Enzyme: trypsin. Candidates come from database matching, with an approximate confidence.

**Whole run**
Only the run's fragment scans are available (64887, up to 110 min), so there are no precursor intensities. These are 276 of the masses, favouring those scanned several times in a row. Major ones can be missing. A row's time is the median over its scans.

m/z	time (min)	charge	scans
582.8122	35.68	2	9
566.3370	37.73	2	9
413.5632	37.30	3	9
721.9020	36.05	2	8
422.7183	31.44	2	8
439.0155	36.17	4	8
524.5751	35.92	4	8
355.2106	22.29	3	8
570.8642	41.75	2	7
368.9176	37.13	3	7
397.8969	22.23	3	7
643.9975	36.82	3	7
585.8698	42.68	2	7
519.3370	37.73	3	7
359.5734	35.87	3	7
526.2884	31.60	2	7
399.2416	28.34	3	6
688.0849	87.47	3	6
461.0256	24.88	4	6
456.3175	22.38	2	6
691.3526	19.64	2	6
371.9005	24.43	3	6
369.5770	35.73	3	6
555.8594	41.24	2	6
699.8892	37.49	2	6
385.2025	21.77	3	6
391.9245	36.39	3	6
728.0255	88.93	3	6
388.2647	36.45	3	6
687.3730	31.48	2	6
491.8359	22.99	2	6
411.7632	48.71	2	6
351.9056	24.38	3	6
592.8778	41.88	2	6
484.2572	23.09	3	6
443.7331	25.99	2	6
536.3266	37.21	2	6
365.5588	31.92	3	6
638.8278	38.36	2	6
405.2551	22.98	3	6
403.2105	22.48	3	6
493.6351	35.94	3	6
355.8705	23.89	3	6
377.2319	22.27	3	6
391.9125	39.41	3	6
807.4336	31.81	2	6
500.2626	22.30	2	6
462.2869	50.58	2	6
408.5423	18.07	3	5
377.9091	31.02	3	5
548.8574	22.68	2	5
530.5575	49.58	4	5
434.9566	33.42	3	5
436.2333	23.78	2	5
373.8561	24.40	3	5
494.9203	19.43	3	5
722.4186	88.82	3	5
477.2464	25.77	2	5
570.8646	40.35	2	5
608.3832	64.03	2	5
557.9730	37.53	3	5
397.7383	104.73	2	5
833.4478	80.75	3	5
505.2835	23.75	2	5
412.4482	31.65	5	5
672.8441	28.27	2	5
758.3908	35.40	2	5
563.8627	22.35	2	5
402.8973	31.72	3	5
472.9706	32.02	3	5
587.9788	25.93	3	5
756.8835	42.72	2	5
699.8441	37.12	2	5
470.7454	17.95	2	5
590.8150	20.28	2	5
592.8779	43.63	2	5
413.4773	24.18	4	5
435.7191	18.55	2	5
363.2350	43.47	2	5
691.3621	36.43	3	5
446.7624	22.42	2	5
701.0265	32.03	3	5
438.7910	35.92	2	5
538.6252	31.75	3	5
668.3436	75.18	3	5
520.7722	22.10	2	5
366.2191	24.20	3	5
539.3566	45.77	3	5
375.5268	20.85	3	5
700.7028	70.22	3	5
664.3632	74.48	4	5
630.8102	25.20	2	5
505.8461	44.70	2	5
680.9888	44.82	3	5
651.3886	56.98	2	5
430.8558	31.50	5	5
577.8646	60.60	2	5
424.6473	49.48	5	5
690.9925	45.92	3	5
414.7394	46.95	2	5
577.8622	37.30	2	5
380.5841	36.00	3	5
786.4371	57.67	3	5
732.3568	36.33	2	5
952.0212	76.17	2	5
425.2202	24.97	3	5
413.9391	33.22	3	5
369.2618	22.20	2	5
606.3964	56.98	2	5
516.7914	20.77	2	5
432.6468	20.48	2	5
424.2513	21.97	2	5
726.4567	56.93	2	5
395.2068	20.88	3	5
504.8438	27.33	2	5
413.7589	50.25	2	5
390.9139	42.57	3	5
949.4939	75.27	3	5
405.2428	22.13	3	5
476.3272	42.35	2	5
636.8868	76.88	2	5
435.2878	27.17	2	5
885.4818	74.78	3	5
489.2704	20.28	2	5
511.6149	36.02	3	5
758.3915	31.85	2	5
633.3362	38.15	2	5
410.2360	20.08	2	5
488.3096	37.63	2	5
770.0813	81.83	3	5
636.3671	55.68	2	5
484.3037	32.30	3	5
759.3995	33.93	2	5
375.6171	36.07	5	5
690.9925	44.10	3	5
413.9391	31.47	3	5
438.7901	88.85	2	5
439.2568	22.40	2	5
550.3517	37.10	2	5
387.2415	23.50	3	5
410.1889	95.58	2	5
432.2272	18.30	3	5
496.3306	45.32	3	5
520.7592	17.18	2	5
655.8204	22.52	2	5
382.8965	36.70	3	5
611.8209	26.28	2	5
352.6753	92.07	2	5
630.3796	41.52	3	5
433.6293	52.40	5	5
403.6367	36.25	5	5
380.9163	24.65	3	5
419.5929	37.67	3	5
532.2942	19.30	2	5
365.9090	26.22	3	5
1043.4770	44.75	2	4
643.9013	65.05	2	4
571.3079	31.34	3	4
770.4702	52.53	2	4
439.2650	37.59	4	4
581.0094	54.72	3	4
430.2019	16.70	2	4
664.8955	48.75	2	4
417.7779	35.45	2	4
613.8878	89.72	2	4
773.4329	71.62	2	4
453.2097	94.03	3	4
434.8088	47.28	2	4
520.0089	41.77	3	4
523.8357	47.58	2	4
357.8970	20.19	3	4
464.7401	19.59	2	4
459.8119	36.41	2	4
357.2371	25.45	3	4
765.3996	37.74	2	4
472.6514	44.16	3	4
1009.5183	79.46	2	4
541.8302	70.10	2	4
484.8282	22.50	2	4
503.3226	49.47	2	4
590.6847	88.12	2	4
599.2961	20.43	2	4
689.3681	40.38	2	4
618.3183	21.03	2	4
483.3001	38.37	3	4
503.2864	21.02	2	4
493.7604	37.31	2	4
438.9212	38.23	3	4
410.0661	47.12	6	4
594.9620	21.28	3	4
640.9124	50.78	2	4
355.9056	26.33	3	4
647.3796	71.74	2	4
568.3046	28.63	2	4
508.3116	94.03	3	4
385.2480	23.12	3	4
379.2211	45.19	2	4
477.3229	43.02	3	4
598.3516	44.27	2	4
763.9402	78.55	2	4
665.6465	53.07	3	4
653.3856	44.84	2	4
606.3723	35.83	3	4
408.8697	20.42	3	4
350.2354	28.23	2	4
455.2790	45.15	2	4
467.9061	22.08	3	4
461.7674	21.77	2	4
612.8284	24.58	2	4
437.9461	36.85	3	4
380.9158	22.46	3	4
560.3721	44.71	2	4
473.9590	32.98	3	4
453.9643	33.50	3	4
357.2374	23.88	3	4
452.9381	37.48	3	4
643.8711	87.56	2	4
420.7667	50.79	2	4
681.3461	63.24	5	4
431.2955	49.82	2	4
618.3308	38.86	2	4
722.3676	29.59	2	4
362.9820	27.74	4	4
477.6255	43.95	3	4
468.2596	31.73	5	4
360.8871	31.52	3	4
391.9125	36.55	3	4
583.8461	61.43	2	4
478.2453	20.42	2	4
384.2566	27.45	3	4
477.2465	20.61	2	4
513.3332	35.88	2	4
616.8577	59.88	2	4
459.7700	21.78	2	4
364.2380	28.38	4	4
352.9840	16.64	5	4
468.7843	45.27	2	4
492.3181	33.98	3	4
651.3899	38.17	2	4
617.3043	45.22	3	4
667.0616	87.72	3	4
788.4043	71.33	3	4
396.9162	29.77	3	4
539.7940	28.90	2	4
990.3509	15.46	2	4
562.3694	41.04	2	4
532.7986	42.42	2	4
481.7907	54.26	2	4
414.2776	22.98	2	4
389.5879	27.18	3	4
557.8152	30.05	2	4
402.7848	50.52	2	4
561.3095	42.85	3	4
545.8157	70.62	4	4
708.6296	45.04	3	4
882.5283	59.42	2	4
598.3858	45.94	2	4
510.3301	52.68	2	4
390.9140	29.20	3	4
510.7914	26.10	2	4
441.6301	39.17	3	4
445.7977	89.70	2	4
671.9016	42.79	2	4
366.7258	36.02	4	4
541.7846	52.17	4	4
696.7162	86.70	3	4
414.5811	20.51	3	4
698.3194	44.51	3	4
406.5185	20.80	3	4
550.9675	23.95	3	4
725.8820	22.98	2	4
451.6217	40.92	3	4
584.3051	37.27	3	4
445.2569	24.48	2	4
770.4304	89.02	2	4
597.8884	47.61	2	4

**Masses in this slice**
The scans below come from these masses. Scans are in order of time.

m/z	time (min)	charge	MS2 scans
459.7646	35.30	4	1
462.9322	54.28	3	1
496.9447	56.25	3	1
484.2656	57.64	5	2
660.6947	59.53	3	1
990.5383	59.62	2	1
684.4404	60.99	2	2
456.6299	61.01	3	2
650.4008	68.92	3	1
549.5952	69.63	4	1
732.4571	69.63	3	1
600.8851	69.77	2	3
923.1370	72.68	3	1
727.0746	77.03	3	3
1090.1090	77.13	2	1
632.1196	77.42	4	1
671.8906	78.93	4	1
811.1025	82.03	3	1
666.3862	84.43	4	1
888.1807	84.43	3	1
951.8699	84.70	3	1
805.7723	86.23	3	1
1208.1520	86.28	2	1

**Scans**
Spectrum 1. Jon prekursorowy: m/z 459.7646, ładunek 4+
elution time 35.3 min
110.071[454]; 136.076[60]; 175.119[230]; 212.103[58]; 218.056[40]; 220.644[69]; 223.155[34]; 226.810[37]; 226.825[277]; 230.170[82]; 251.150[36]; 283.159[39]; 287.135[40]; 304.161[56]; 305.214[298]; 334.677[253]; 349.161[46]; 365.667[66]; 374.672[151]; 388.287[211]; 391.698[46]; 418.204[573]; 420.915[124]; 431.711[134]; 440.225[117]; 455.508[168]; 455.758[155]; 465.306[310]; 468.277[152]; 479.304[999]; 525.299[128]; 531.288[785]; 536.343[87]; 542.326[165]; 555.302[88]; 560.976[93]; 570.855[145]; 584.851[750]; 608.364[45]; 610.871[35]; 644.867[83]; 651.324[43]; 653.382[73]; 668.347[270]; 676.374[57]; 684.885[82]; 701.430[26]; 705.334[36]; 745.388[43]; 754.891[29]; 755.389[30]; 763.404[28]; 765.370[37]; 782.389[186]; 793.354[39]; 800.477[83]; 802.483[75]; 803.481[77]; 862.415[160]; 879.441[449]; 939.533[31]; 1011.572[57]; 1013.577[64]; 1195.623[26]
ID: [+304.2071]-YGK[+304.2071]PNHLNER - firm
Labelled peaks: b3^2 = 479.304; y4 = 531.288; b5^2 = 584.851; y3 = 418.204; Imm-H = 110.071; y7 = 879.441; cleaved tag = 305.214; y5 = 668.347; y5^2 = 334.677; y1 = 175.119; y6 = 782.389; parent-NH3^4 = 455.508; y7-NH3 = 862.415; parent-NH3^4 isotope = 455.758; b1 = 468.277; y7-NH3^2 = 431.711; b2 = 525.299; y7^2 = 440.225; b6-NH3^2 = 644.867; y9^2 = 684.885; b6^2 = 653.382; Imm-Y = 136.076; internal PN = 212.103; y9-NH3^2 = 676.374; y2 = 304.161; y6^2 = 391.698; internal PNH = 349.161; y5-NH3 = 651.324; y2-NH3 = 287.135; y6-NH3 = 765.370; internal PNHLNE = 705.334; internal HL = 251.150; internal HL-CO = 223.155; internal GK[+304.2071]PN = 701.430

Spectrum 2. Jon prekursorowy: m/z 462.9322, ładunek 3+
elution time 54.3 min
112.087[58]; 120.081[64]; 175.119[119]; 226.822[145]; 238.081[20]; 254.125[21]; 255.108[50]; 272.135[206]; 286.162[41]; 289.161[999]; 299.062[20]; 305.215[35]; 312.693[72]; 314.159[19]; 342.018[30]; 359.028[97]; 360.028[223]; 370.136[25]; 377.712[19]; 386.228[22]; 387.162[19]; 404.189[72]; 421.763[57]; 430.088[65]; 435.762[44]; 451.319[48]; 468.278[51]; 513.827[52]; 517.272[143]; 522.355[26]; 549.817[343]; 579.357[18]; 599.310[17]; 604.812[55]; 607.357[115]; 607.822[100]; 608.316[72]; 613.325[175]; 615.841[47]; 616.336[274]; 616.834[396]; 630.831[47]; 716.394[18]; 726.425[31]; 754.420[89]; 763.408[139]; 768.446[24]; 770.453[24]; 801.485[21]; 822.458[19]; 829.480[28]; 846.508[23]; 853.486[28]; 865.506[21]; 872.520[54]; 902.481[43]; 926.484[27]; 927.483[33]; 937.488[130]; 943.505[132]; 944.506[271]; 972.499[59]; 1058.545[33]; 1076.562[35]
ID: [+304.2071]-YRFVIDNR - firm
Labelled peaks: y2 = 289.161; b6^2 = 549.817; y5 = 616.336; y2-NH3 = 272.135; y4 = 517.272; y6 = 763.408; y1 = 175.119; b2-NH3 = 607.357; b3-NH3 = 754.420; y3 = 404.189; b2^2 = 312.693; Imm-F = 120.081; Imm-R-NH3 = 112.087; b1 = 468.278; b4^2 = 435.762; y7-NH3 = 902.481; cleaved tag = 305.215; b4-NH3 = 853.486; b3^2 = 386.228; y3-NH3 = 387.162; b3-NH3^2 = 377.712; y5-NH3 = 599.310

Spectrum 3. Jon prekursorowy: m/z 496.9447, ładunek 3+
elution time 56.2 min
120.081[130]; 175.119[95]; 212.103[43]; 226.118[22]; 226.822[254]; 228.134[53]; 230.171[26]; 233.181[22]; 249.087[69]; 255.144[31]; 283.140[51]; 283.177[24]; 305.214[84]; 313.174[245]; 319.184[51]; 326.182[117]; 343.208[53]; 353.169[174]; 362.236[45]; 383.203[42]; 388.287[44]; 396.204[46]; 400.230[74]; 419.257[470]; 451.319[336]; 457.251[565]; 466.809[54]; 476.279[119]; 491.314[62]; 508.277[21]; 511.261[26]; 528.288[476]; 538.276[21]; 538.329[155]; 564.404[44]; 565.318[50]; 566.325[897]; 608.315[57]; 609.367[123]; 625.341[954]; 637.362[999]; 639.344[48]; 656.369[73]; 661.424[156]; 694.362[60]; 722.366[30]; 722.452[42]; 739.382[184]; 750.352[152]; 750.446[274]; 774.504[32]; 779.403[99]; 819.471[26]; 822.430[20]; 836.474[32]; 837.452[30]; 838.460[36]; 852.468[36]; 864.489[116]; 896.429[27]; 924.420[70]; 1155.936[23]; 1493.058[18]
ID: [+304.2071]-NFALNPAGGPAR - firm
Labelled peaks: b3 = 637.362; y7 = 625.341; b2 = 566.325; y5 = 457.251; y6 = 528.288; b1 = 419.257; b4 = 750.446; y7^2 = 313.174; y8 = 739.382; a2 = 538.329; Imm-F = 120.081; a3 = 609.367; y3-NH3 = 326.182; b5 = 864.489; y1 = 175.119; cleaved tag = 305.214; y4 = 400.230; y7-NH3 = 608.315; y3 = 343.208; internal LN = 228.134; internal NPA = 283.140; internal NP = 212.103; a4 = 722.452; y4-NH3 = 383.203; y9 = 852.468; y6-NH3 = 511.261; internal PAG = 226.118

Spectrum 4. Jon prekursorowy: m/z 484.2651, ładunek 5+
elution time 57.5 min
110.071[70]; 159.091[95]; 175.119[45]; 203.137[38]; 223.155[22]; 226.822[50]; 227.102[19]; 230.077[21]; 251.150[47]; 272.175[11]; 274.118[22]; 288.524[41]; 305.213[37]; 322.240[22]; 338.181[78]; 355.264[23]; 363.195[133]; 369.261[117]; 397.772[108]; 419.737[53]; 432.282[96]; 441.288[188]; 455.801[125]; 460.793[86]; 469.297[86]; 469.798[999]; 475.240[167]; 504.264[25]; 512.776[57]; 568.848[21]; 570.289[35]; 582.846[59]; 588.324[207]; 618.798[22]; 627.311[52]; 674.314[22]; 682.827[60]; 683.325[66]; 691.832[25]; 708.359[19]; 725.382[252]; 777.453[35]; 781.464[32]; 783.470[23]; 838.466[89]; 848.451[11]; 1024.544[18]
ID: [+304.2071]-K[+304.2071]GSGPENDWLHLHYR - firm
Labelled peaks: b4^2 = 469.798; y5 = 725.382; y4 = 588.324; b3^2 = 441.288; y3 = 475.240; y5^2 = 363.195; b1^2 = 369.261; b2^2 = 397.772; b3-H2O^2 = 432.282; Imm-W = 159.091; y6 = 838.466; b4-H2O^2 = 460.793; y2 = 338.181; Imm-H = 110.071; y10-NH3^2 = 683.325; y10-H2O^2 = 682.827; b6^2 = 582.846; y7^2 = 512.776; y6^2 = 419.737; y9^2 = 627.311; internal LH = 251.150; y1 = 175.119; cleaved tag = 305.213; y8^2 = 570.289; y7-NH3^2 = 504.264; y10^2 = 691.832; internal LH-CO = 223.155; y9-NH3^2 = 618.798; internal ND = 230.077; internal PE = 227.102; y5-NH3 = 708.359; y7 = 1024.544

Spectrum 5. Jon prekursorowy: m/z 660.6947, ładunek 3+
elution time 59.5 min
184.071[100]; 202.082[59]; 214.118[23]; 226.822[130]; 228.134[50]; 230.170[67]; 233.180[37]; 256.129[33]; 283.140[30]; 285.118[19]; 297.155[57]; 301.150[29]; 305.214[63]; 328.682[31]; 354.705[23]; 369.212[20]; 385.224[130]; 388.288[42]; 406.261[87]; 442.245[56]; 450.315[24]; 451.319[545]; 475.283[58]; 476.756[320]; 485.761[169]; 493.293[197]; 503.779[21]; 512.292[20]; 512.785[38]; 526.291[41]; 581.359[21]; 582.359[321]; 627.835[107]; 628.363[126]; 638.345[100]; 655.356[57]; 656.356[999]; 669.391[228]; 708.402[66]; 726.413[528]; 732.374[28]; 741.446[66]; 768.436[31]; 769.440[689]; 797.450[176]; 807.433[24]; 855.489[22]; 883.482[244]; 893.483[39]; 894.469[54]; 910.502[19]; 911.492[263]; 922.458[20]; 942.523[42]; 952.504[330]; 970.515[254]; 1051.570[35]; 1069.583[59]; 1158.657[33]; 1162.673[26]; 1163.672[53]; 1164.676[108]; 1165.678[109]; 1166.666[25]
ID: [+304.2071]-TSYINSVNAGSMK[+304.2071] - firm
Labelled peaks: b3 = 656.356; b4 = 769.440; y1 = 451.319; y4 = 726.413; b6-H2O = 952.504; y2 = 582.359; y6 = 911.492; b6 = 970.515; b5 = 883.482; y3 = 669.391; b2 = 493.293; y5 = 797.450; a3 = 628.363; internal NS-H2O = 184.071; b3-H2O = 638.345; b1 = 406.261; y4-H2O = 708.402; a4 = 741.446; cleaved tag = 305.214; b7 = 1069.583; internal NS = 202.082; b2-H2O = 475.283; y10^3 = 442.245; y6-NH3 = 894.469; internal IN = 228.134; a6 = 942.523; y6-H2O = 893.483; b7-H2O = 1051.570; internal NSV-H2O = 283.140; internal NSV = 301.150; y4-H2O^2 = 354.705; internal VN = 214.118; a5 = 855.489

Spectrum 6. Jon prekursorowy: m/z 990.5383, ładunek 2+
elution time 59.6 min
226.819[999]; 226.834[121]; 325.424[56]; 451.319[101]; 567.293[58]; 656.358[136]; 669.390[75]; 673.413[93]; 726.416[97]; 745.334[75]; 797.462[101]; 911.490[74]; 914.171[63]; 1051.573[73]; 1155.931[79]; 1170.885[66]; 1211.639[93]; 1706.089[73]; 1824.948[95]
The same neutral mass as scan 5, at another charge and at about the same time. The peaks in common include that scan's b3, y1, y3, y4, y5 and y6.
ID: [+304.2071]-TSYINSVNAGSMK[+304.2071] - firm
Labelled peaks: b3 = 656.358; y1 = 451.319; y5 = 797.462; y4 = 726.416; y9 = 1211.639; y3 = 669.390; y6 = 911.490; b7-H2O = 1051.573

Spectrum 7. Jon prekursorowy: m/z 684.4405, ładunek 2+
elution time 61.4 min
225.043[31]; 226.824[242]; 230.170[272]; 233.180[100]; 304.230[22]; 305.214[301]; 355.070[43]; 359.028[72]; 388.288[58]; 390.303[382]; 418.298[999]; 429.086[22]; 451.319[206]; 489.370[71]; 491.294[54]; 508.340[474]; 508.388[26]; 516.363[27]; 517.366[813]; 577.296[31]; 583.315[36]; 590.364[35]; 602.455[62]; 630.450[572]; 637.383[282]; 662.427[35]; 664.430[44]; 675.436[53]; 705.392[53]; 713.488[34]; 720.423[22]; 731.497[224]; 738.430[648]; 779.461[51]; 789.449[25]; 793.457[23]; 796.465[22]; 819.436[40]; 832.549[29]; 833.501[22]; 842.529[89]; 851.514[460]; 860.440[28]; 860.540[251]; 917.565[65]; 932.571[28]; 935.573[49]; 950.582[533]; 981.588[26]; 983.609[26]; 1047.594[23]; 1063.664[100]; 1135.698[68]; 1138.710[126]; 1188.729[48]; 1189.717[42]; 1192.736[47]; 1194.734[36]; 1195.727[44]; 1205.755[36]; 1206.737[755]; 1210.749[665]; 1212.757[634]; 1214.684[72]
ID: [+304.2071]-IVITEGK[+304.2071] - firm
Labelled peaks: b1 = 418.298; b2 = 517.366; y4 = 738.430; b3 = 630.450; y6 = 950.582; y2 = 508.340; y5 = 851.514; a1 = 390.303; cleaved tag = 305.214; y3 = 637.383; b5 = 860.540; b4 = 731.497; y1 = 451.319; b5-H2O = 842.529; a2 = 489.370; b6 = 917.565; a3 = 602.455; parent-H2O^2 = 675.436; b4-H2O = 713.488; a5 = 832.549; y6-H2O = 932.571; y4-H2O = 720.423; y5-H2O = 833.501

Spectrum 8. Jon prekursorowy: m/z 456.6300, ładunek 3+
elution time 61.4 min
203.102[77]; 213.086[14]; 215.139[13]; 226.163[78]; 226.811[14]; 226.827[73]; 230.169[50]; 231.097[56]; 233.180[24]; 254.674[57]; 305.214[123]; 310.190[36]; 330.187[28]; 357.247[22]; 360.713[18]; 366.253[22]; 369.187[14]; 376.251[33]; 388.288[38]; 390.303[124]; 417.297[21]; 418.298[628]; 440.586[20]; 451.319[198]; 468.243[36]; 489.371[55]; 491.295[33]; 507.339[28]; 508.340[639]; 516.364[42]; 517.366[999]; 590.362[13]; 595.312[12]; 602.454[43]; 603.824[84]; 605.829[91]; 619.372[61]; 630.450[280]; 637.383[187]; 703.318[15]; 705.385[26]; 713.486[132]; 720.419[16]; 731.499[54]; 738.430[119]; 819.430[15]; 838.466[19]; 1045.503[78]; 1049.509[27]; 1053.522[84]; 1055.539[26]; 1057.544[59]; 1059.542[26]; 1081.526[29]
Same neutral mass as scan 7, in a different charge state and at about the same time. Recurring here: scan 7's b1, b2, b3, b4, y1, y2, y3 and y4.
ID: [+304.2071]-IVITEGK[+304.2071] - firm
Labelled peaks: b2 = 517.366; y2 = 508.340; b1 = 418.298; b3 = 630.450; y1 = 451.319; y3 = 637.383; b4-H2O = 713.486; a1 = 390.303; cleaved tag = 305.214; y4 = 738.430; y1^2 = 226.163; internal TE-CO = 203.102; y3-H2O = 619.372; y2^2 = 254.674; internal TE = 231.097; a2 = 489.371; b4 = 731.499; a3 = 602.454; y3-H2O^2 = 310.190; y4-H2O^2 = 360.713; y4-H2O = 720.419; internal TE-H2O = 213.086; internal IT = 215.139

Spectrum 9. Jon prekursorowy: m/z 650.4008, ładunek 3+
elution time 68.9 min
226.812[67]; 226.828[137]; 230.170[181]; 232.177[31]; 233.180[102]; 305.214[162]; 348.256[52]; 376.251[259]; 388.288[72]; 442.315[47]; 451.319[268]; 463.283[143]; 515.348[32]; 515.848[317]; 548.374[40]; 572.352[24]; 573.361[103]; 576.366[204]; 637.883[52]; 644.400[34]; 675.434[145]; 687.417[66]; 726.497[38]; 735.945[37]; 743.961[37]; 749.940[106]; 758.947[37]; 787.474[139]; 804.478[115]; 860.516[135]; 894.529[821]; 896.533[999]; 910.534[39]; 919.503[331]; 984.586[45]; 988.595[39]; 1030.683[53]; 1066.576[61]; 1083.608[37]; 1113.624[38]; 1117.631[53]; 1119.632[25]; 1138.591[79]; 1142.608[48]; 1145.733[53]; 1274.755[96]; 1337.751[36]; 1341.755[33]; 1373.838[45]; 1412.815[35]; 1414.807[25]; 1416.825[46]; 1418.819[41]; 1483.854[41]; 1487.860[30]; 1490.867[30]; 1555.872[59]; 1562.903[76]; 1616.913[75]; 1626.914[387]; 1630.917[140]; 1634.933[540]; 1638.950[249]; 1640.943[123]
ID: [+304.2071]-ASLVEDFK[+304.2071]K[+304.2071] - firm
Labelled peaks: b6 = 919.503; y3^2 = 515.848; y1 = 451.319; b1 = 376.251; b3 = 576.366; cleaved tag = 305.214; b4 = 675.434; b2 = 463.283; y8^2 = 787.474; b5 = 804.478; b8^2 = 749.940; y4^2 = 573.361; y5 = 1274.755; y6^2 = 687.417; b7 = 1066.576; y3 = 1030.683; y5^2 = 637.883; a1 = 348.256; y2^2 = 442.315; y6 = 1373.838; a3 = 548.374; y7^2 = 743.961; parent-H2O^3 = 644.400

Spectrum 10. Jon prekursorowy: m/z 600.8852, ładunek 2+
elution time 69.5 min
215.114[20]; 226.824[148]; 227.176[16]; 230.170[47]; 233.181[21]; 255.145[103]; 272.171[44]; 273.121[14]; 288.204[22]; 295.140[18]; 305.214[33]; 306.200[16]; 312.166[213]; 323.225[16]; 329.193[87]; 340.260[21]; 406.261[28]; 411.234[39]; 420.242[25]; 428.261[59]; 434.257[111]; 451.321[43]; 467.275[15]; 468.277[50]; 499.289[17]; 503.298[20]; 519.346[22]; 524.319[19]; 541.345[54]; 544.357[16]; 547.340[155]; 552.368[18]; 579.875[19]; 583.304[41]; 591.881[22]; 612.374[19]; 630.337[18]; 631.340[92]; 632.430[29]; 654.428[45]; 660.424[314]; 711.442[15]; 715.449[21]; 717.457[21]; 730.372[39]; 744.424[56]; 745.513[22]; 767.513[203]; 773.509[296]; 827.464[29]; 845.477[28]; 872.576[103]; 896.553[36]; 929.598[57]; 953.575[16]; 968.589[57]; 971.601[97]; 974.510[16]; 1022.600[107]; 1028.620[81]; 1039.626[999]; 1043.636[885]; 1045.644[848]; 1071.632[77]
ID: [+304.2071]-ELILVGPR - firm
Labelled peaks: b3 = 660.424; b4 = 773.509; y3-NH3 = 312.166; y7 = 767.513; b2 = 547.340; b1 = 434.257; b5 = 872.576; y2-NH3 = 255.145; y3 = 329.193; y4 = 428.261; b6 = 929.598; y5 = 541.345; y6 = 654.428; y2 = 272.171; y4-NH3 = 411.234; cleaved tag = 305.214; a3 = 632.430; a1 = 406.261; a2 = 519.346; parent-H2O^2 = 591.881; a4 = 745.513; internal LIL = 340.260; y5-NH3 = 524.319

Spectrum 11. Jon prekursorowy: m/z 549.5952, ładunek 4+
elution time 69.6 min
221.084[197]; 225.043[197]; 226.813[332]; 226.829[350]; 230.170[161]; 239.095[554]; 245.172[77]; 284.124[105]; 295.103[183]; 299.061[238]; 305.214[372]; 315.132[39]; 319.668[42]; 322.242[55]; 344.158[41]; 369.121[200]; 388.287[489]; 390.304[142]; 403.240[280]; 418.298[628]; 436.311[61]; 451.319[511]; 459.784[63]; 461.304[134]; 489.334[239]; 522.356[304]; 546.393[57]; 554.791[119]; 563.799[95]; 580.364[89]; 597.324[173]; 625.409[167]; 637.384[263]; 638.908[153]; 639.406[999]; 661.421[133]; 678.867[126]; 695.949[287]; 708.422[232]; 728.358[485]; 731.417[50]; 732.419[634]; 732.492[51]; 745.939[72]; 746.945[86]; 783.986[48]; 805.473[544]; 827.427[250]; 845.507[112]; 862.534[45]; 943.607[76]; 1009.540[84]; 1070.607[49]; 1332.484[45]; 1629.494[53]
ID: [+304.2071]-IAQDLK[+304.2071]LPADAK[+304.2071] - firm
Labelled peaks: b6^2 = 639.406; b4 = 732.419; b1 = 418.298; y5 = 805.473; y1 = 451.319; cleaved tag = 305.214; y2 = 522.356; b7^2 = 695.949; y5^2 = 403.240; y3 = 637.384; b2 = 489.334; y4 = 708.422; a1 = 390.304; internal DLK[+304.2071] = 661.421; b5 = 845.507; internal PAD = 284.124; y6^2 = 459.784; internal LK[+304.2071] = 546.393; internal AQD = 315.132

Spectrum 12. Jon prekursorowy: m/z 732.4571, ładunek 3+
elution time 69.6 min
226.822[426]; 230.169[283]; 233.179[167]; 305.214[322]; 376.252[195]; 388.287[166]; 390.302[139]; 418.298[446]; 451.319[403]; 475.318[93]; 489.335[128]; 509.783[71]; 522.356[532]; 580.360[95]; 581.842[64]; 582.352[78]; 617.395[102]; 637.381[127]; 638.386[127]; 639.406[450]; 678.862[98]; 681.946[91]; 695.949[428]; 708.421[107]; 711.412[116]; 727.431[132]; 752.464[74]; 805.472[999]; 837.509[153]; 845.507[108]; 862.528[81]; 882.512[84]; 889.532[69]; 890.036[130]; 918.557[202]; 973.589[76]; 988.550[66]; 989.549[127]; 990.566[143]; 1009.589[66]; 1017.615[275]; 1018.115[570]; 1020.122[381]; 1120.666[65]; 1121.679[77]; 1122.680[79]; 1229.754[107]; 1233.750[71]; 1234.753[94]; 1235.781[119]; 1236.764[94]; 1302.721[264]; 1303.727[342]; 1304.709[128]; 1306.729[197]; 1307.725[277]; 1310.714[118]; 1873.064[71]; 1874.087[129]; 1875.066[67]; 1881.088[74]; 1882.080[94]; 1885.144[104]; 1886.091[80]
Same neutral mass as scan 11, in a different charge state and at about the same time. Recurring here: scan 11's b5, b6^2, b7^2, y1, y2, y3, y4 and y5.
ID: [+304.2071]-IAQDLK[+304.2071]LPADAK[+304.2071] - firm
Labelled peaks: y5 = 805.472; y2 = 522.356; b6^2 = 639.406; b1 = 418.298; b7^2 = 695.949; y1 = 451.319; cleaved tag = 305.214; y6 = 918.557; b10^2 = 837.509; a1 = 390.302; y11^2 isotope = 890.036; b2 = 489.335; y3 = 637.381; b5 = 845.507; y4 = 708.421; b3 = 617.395; y11^2 = 889.532

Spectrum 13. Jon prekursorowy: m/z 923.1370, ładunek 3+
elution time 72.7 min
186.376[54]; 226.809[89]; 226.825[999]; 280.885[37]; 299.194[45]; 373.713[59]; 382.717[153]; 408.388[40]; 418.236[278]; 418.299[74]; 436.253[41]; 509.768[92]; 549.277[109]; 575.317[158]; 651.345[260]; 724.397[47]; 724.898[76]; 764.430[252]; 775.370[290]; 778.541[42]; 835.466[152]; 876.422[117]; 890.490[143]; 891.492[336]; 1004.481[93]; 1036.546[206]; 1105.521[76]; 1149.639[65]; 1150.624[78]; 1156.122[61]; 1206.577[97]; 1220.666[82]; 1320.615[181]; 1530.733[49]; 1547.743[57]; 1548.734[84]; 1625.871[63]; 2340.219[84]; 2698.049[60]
ID: [+304.2071]-MNTIASNIANINTTQTPEGGPYR - firm
Labelled peaks: y7 = 775.370; b3 = 651.345; b4 = 764.430; b7 = 1036.546; y12 = 1320.615; b5 = 835.466; y8 = 876.422; y5 = 549.277; y11 = 1206.577; y9 = 1004.481; y14 isotope = 1548.734; b9 = 1220.666; y10 = 1105.521; b8 = 1149.639; y14 = 1547.743; y14-NH3 = 1530.733; b1 = 436.253

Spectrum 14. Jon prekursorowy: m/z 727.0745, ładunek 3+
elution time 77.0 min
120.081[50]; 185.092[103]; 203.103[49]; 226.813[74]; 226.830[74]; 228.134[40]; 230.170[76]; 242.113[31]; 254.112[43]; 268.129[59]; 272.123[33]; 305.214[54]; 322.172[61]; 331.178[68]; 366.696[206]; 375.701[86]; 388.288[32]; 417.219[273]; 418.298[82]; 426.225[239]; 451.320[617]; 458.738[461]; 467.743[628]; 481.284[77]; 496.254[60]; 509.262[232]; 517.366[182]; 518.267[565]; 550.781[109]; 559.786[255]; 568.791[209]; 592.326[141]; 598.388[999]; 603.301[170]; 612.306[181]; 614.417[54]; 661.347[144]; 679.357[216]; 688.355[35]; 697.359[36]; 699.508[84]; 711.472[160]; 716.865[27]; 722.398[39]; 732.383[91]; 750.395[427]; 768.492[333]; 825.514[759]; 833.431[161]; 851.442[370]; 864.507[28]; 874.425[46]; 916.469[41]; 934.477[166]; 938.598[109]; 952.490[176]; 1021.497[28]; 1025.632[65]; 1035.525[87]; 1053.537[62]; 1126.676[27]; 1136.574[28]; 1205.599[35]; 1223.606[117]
ID: [+304.2071]-DATSATTTTSLGGLFK[+304.2071] - firm
Labelled peaks: y2 = 598.388; y5 = 825.514; y1 = 451.320; b5 = 750.395; b6 = 851.442; y4 = 768.492; b4 = 679.357; b7 = 952.490; b7-H2O = 934.477; b6-H2O = 833.431; y3 = 711.472; b4-H2O = 661.347; b3 = 592.326; b10-H2O = 1223.606; y6 = 938.598; internal TT-H2O = 185.092; b5-H2O = 732.383; b8-H2O = 1035.525; y7 = 1025.632; b8 = 1053.537; cleaved tag = 305.214; Imm-F = 120.081; internal TT = 203.103; internal LGG = 228.134; a5 = 722.398; b9-H2O = 1136.574; y8 = 1126.676

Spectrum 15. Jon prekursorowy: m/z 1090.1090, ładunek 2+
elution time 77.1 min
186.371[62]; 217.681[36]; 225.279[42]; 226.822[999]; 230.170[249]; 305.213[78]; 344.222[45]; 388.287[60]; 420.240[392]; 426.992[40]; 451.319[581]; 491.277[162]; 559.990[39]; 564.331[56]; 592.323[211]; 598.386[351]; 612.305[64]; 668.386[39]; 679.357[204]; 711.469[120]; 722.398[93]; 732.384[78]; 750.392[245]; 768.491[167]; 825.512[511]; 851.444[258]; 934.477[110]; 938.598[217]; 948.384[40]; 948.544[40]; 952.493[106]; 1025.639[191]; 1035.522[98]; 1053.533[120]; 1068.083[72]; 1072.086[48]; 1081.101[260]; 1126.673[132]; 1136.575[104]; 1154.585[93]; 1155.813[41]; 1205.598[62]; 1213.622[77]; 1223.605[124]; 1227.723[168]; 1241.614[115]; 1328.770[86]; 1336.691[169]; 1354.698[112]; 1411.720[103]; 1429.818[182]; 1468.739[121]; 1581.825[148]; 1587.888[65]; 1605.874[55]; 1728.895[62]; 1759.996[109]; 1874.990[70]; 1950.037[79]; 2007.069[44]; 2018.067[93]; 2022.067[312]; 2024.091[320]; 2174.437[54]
Same neutral mass as scan 14, at another charge and at about the same time. Shared peaks include that scan's b8, y1, y2, y3, y4, y5, y6 and y8.
ID: [+304.2071]-DATSATTTTSLGGLFK[+304.2071] - firm
Labelled peaks: y1 = 451.319; y5 = 825.512; b1 = 420.240; y2 = 598.386; parent-H2O^2 = 1081.101; b6 = 851.444; b5 = 750.392; y6 = 938.598; b3 = 592.323; b4 = 679.357; y11 = 1429.818; b11-H2O = 1336.691; y9 = 1227.723; y4 = 768.491; b2 = 491.277; b14 = 1581.825; y8 = 1126.673; b10-H2O = 1223.605; b13 = 1468.739; b8 = 1053.533; y3 = 711.469; b10 = 1241.614; b11 = 1354.698; b7-H2O = 934.477; b7 = 952.493; b9-H2O = 1136.575; b12 = 1411.720; b8-H2O = 1035.522; b9 = 1154.585; a5 = 722.398; y10 = 1328.770; b5-H2O = 732.384; cleaved tag = 305.213; a10 = 1213.622; y13 = 1587.888; b15 = 1728.895; a3 = 564.331

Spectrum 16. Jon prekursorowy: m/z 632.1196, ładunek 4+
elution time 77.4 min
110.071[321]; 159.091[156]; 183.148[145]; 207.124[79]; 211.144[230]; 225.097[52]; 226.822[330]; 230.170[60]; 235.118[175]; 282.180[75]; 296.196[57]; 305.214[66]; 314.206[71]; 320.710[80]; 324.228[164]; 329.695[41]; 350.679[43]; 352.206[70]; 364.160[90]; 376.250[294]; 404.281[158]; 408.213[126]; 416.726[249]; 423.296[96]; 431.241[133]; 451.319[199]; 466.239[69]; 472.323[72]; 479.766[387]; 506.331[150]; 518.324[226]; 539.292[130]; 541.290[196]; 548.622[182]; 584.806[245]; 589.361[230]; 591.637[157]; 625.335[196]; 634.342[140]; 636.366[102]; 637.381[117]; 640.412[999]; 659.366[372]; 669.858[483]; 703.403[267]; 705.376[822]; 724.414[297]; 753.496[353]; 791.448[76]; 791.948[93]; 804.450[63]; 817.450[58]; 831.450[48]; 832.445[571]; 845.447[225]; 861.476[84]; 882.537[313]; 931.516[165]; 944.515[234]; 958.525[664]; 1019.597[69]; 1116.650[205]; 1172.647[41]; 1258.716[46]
ID: [+304.2071]-VNANEVPLIVTIPHSGEK[+304.2071] - firm
Labelled peaks: y6 = 958.525; b5 = 832.445; y6^2 = 479.766; Imm-H = 110.071; y4 = 724.414; b4 = 703.403; b3 = 589.361; b2 = 518.324; y1 = 451.319; b6 = 931.516; internal PLI = 324.228; b1 = 404.281; y5^2 = 431.241; y3 = 637.381; y9^2 = 636.366; internal VPLI = 423.296; y5 = 861.476; internal IVT = 314.206; cleaved tag = 305.214; a5 = 804.450; internal IVT-H2O = 296.196; y8 = 1172.647

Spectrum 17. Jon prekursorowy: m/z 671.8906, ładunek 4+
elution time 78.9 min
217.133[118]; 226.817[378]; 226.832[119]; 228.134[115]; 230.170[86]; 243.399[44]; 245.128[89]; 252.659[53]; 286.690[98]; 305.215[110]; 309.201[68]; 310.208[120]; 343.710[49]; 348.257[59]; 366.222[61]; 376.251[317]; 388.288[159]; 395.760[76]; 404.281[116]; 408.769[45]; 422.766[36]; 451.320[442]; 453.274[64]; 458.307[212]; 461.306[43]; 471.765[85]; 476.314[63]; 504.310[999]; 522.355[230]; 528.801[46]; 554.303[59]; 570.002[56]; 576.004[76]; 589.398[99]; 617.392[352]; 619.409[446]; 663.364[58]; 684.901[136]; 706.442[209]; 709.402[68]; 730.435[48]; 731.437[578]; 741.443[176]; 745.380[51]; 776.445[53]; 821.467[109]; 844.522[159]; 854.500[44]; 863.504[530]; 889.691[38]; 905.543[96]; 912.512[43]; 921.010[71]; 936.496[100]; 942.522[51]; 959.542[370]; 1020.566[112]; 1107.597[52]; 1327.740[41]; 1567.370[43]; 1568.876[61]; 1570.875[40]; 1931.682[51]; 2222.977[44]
ID: [+304.2071]-AQINIDPFLK[+304.2071]DDSPAK[+304.2071] - firm
Labelled peaks: b2 = 504.310; b4 = 731.437; y10^2 = 863.504; y3 = 619.409; y1 = 451.320; b6 = 959.542; b3 = 617.392; b1 = 376.251; y2 = 522.355; y4 = 706.442; y8^2 = 741.443; b5 = 844.522; y7^2 = 684.901; y3^2 = 310.208; internal PF-CO = 217.133; internal IN = 228.134; internal PFLK[+304.2071]DD = 1020.566; cleaved tag = 305.215; y5 = 821.467; y6 = 936.496; a3 = 589.398; internal PFLK[+304.2071]D = 905.543; internal PF = 245.128; y10^3 = 576.004; y11^2 = 921.010; a2 = 476.314; a1 = 348.257; internal K[+304.2071]DD = 663.364; internal LK[+304.2071]DD = 776.445; b6-NH3 = 942.522; y10-H2O^2 = 854.500; y11-NH3^2 = 912.512

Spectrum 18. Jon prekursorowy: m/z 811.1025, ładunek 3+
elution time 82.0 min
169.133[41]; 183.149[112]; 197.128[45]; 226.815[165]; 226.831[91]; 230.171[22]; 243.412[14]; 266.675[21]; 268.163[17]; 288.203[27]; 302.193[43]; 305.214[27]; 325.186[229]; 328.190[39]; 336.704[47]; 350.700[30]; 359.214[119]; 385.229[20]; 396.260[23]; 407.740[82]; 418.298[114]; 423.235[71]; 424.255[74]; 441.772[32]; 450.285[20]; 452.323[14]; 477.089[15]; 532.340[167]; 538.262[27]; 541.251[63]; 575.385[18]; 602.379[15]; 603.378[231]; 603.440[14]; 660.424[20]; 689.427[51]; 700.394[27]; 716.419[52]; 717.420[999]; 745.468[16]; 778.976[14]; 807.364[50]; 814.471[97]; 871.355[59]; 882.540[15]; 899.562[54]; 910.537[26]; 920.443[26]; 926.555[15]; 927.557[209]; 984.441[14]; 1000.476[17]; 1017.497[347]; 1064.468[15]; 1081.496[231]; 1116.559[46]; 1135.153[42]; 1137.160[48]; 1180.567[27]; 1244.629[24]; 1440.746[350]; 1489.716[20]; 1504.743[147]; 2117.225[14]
ID: [+304.2071]-LNANPIPVQVPIGM[+15.9949]EDTFR - firm
Labelled peaks: b4 = 717.420; y13-CH4SO = 1440.746; y9-CH4SO = 1017.497; y9 = 1081.496; b3 = 603.378; internal NPI = 325.186; b6 = 927.557; b2 = 532.340; y13 = 1504.743; b1 = 418.298; b5 = 814.471; internal PVQV = 424.255; y3 = 423.235; y9^2 = 541.251; y7 = 871.355; a6 = 899.562; a4 = 689.427; y7-CH4SO = 807.364; y10-CH4SO = 1116.559; internal PV = 197.128; internal PV-CO = 169.133; b4-NH3 = 700.394; y10 = 1180.567; y4 = 538.262; cleaved tag = 305.214; b6-NH3 = 910.537; y8-CH4SO = 920.443; y11-CH4SO = 1244.629; a3 = 575.385; internal PIG = 268.163; y9-NH3 = 1064.468; y8 = 984.441

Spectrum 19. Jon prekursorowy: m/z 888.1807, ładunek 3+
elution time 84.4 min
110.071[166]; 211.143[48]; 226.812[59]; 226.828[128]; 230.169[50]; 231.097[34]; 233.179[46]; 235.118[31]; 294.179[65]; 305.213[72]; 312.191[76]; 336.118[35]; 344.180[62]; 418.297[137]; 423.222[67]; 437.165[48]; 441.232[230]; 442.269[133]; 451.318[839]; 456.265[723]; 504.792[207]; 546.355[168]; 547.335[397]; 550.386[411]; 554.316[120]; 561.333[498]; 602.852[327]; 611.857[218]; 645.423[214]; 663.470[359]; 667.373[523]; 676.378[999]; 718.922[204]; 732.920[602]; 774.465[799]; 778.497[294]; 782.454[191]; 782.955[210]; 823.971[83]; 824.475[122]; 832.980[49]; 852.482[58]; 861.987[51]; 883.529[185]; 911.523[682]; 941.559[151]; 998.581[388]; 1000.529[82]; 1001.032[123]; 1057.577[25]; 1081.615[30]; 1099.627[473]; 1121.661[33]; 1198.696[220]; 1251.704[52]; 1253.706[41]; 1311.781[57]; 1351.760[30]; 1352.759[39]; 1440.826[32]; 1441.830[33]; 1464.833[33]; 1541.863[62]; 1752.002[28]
ID: [+304.2071]-LQVEHPITEIVTGYDLVK[+304.2071] - firm
Labelled peaks: b9^2 = 676.378; y1 = 451.318; b4 = 774.465; b5^2 = 456.265; b5 = 911.523; b10^2 = 732.920; b9-H2O^2 = 667.373; b7^2 = 561.333; y7 = 1099.627; y2 = 550.386; y6 = 998.581; y3 = 663.470; b8-H2O^2 = 602.852; y4 = 778.497; internal PITE = 441.232; y8 = 1198.696; b8^2 = 611.857; b3 = 645.423; b11^2 isotope = 782.955; b6^2 = 504.792; b11^2 = 782.454; a5 = 883.529; b2 = 546.355; Imm-H = 110.071; y5 = 941.559; b1 = 418.297; b15^2 isotope = 1001.032; b12-H2O^2 isotope = 824.475; internal PITEI = 554.316; b12-H2O^2 = 823.971; b15^2 = 1000.529; internal PIT = 312.191; cleaved tag = 305.213; internal PIT-H2O = 294.179; y11 = 1541.863; internal ITE = 344.180; b13-H2O^2 = 852.482; y9 = 1311.781; b12^2 = 832.980; internal PI = 211.143; internal TGYD = 437.165; b9 isotope = 1352.759; internal GYD = 336.118; internal TE = 231.097; b10 = 1464.833; b7 = 1121.661; y10 isotope = 1441.830; y10 = 1440.826; internal HP = 235.118; y7-H2O = 1081.615; b9 = 1351.760; y13 = 1752.002

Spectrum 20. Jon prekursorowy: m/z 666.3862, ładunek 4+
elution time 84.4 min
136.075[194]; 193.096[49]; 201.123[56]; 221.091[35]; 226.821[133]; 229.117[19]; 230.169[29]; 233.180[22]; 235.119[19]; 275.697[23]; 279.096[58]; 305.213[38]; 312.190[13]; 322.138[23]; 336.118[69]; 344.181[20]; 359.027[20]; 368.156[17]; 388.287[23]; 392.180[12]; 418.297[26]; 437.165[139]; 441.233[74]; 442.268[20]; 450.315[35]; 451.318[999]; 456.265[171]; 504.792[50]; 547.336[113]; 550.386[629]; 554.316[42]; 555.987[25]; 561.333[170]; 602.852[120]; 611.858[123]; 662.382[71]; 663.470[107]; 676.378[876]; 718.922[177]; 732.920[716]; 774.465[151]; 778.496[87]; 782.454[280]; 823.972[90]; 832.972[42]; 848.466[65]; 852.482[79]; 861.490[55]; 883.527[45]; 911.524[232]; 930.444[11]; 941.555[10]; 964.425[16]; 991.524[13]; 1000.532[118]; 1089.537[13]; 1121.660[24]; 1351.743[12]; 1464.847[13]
The same neutral mass as scan 19, at another charge and at about the same time. Recurring here: scan 19's b11^2, b12^2, b15^2, y1, y2, y3, y4 and y5.
ID: [+304.2071]-LQVEHPITEIVTGYDLVK[+304.2071] - firm
Labelled peaks: y1 = 451.318; b9^2 = 676.378; b10^2 = 732.920; y2 = 550.386; b11^2 = 782.454; b5 = 911.524; Imm-Y = 136.075; b5^2 = 456.265; b7^2 = 561.333; b4 = 774.465; internal TGYD = 437.165; b8^2 = 611.858; b8-H2O^2 = 602.852; b15^2 = 1000.532; y3 = 663.470; b12-H2O^2 = 823.972; y4 = 778.496; b13-H2O^2 = 852.482; internal PITE = 441.233; internal GYD = 336.118; internal YD = 279.096; internal VT = 201.123; b13^2 = 861.490; b6^2 = 504.792; internal GY-CO = 193.096; a5 = 883.527; b12^2 = 832.972; internal PITEI = 554.316; cleaved tag = 305.213; internal GY = 221.091; b1 = 418.297; b7 = 1121.660; internal TGY = 322.138; y2^2 = 275.697; internal ITE = 344.181; internal VE = 229.117; internal HP = 235.119; internal PIT = 312.190; b15-H2O^2 = 991.524; internal YDL = 392.180; b9 = 1351.743; y5 = 941.555

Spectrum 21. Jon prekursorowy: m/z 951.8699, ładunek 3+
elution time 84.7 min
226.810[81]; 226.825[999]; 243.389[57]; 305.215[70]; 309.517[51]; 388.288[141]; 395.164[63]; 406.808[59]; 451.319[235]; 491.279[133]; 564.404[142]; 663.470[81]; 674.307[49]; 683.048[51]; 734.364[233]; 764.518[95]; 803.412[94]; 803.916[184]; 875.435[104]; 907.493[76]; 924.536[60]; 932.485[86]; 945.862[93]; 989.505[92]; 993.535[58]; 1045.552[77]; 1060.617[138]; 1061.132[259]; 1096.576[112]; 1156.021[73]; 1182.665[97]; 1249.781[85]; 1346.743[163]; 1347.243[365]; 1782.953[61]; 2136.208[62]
ID: [+304.2071]-ADQDSRPIGVFDSGIGGLTVLK[+304.2071] - good
Labelled peaks: y1 = 451.319; b4 = 734.364; y2 = 564.404; y18^2 = 1060.617; b2 = 491.279; b14^2 = 875.435; y4 = 764.518; b12^2 = 803.412; parent-H2O^3 = 945.862; y3 = 663.470; b18^2 = 1045.552; cleaved tag = 305.215

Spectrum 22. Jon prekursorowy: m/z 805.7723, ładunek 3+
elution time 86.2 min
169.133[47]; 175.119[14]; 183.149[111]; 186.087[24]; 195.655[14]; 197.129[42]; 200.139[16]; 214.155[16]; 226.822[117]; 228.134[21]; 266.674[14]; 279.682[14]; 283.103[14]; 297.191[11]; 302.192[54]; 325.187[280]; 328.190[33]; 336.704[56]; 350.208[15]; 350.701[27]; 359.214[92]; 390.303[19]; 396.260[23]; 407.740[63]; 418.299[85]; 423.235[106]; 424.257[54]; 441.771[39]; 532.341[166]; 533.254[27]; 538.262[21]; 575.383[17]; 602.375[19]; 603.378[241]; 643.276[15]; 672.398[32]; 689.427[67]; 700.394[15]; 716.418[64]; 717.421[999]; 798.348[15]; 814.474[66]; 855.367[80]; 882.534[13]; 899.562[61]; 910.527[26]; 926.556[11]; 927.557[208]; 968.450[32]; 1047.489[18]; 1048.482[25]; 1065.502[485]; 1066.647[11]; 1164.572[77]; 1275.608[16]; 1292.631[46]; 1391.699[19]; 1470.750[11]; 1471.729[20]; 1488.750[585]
Compared with scan 18, this peptide measures about 15.99 Da lighter. Shared peaks include that scan's b1, b2, b3, b4, b5, b6, y3 and y4. Shifted by that mass, divided by the ion's charge: scan 18's y7 to 855.367, y8 to 968.450, y9 to 1065.502, y9^2 to 533.254, y10 to 1164.572.
ID: [+304.2071]-LNANPIPVQVPIGMEDTFR - firm
Labelled peaks: b4 = 717.421; y13 = 1488.750; y9 = 1065.502; internal NPI = 325.187; b3 = 603.378; b6 = 927.557; b2 = 532.341; y3 = 423.235; b1 = 418.299; y7 = 855.367; y10 = 1164.572; a4 = 689.427; b5 = 814.474; a6 = 899.562; internal PVQV = 424.257; internal PV-CO = 169.133; y11 = 1292.631; internal PV = 197.129; y8 = 968.450; y9^2 = 533.254; b6-NH3 = 910.527; y9-NH3 = 1048.482; internal NA = 186.087; internal VQ = 228.134; y4 = 538.262; y13-NH3 = 1471.729; a1 = 390.303; y12 = 1391.699; y9-H2O = 1047.489; a3 = 575.383; y11-NH3 = 1275.608; internal VQ-CO = 200.139; internal PIGMED = 643.276; y6 = 798.348; b4-NH3 = 700.394; y1 = 175.119; y13-H2O = 1470.750

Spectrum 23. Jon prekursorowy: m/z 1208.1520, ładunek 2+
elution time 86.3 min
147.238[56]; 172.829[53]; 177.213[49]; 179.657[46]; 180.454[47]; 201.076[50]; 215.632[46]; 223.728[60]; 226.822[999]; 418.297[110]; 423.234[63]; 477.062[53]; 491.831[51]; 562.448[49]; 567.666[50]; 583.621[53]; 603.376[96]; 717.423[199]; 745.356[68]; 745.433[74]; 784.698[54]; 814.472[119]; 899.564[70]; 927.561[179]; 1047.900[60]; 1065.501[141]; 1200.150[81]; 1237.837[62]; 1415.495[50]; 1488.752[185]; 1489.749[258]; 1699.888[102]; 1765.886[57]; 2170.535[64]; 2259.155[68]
The same neutral mass as scan 22, in a different charge state and at about the same time. Recurring here: that scan's b1, b3, b4, b5, b6, y3, y9 and y13.
ID: [+304.2071]-LNANPIPVQVPIGMEDTFR - good
Labelled peaks: y13 isotope = 1489.749; b4 = 717.423; y13 = 1488.752; b6 = 927.561; y9 = 1065.501; b5 = 814.472; b1 = 418.297; b3 = 603.376; a6 = 899.564; y3 = 423.234

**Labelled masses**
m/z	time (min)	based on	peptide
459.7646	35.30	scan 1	[+304.2071]-YGK[+304.2071]PNHLNER
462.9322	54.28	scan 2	[+304.2071]-YRFVIDNR
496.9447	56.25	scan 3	[+304.2071]-NFALNPAGGPAR
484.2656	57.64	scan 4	[+304.2071]-K[+304.2071]GSGPENDWLHLHYR
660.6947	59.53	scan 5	[+304.2071]-TSYINSVNAGSMK[+304.2071]
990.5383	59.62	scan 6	[+304.2071]-TSYINSVNAGSMK[+304.2071]
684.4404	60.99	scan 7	[+304.2071]-IVITEGK[+304.2071]
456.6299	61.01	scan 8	[+304.2071]-IVITEGK[+304.2071]
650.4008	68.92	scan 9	[+304.2071]-ASLVEDFK[+304.2071]K[+304.2071]
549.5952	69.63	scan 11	[+304.2071]-IAQDLK[+304.2071]LPADAK[+304.2071]
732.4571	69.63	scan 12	[+304.2071]-IAQDLK[+304.2071]LPADAK[+304.2071]
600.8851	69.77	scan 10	[+304.2071]-ELILVGPR
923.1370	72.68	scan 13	[+304.2071]-MNTIASNIANINTTQTPEGGPYR
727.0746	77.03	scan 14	[+304.2071]-DATSATTTTSLGGLFK[+304.2071]
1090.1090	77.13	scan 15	[+304.2071]-DATSATTTTSLGGLFK[+304.2071]
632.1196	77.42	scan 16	[+304.2071]-VNANEVPLIVTIPHSGEK[+304.2071]
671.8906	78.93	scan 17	[+304.2071]-AQINIDPFLK[+304.2071]DDSPAK[+304.2071]
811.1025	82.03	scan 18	[+304.2071]-LNANPIPVQVPIGM[+15.9949]EDTFR
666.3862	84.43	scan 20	[+304.2071]-LQVEHPITEIVTGYDLVK[+304.2071]
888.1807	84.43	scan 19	[+304.2071]-LQVEHPITEIVTGYDLVK[+304.2071]
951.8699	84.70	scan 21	[+304.2071]-ADQDSRPIGVFDSGIGGLTVLK[+304.2071]
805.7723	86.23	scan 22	[+304.2071]-LNANPIPVQVPIGMEDTFR
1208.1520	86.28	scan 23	[+304.2071]-LNANPIPVQVPIGMEDTFR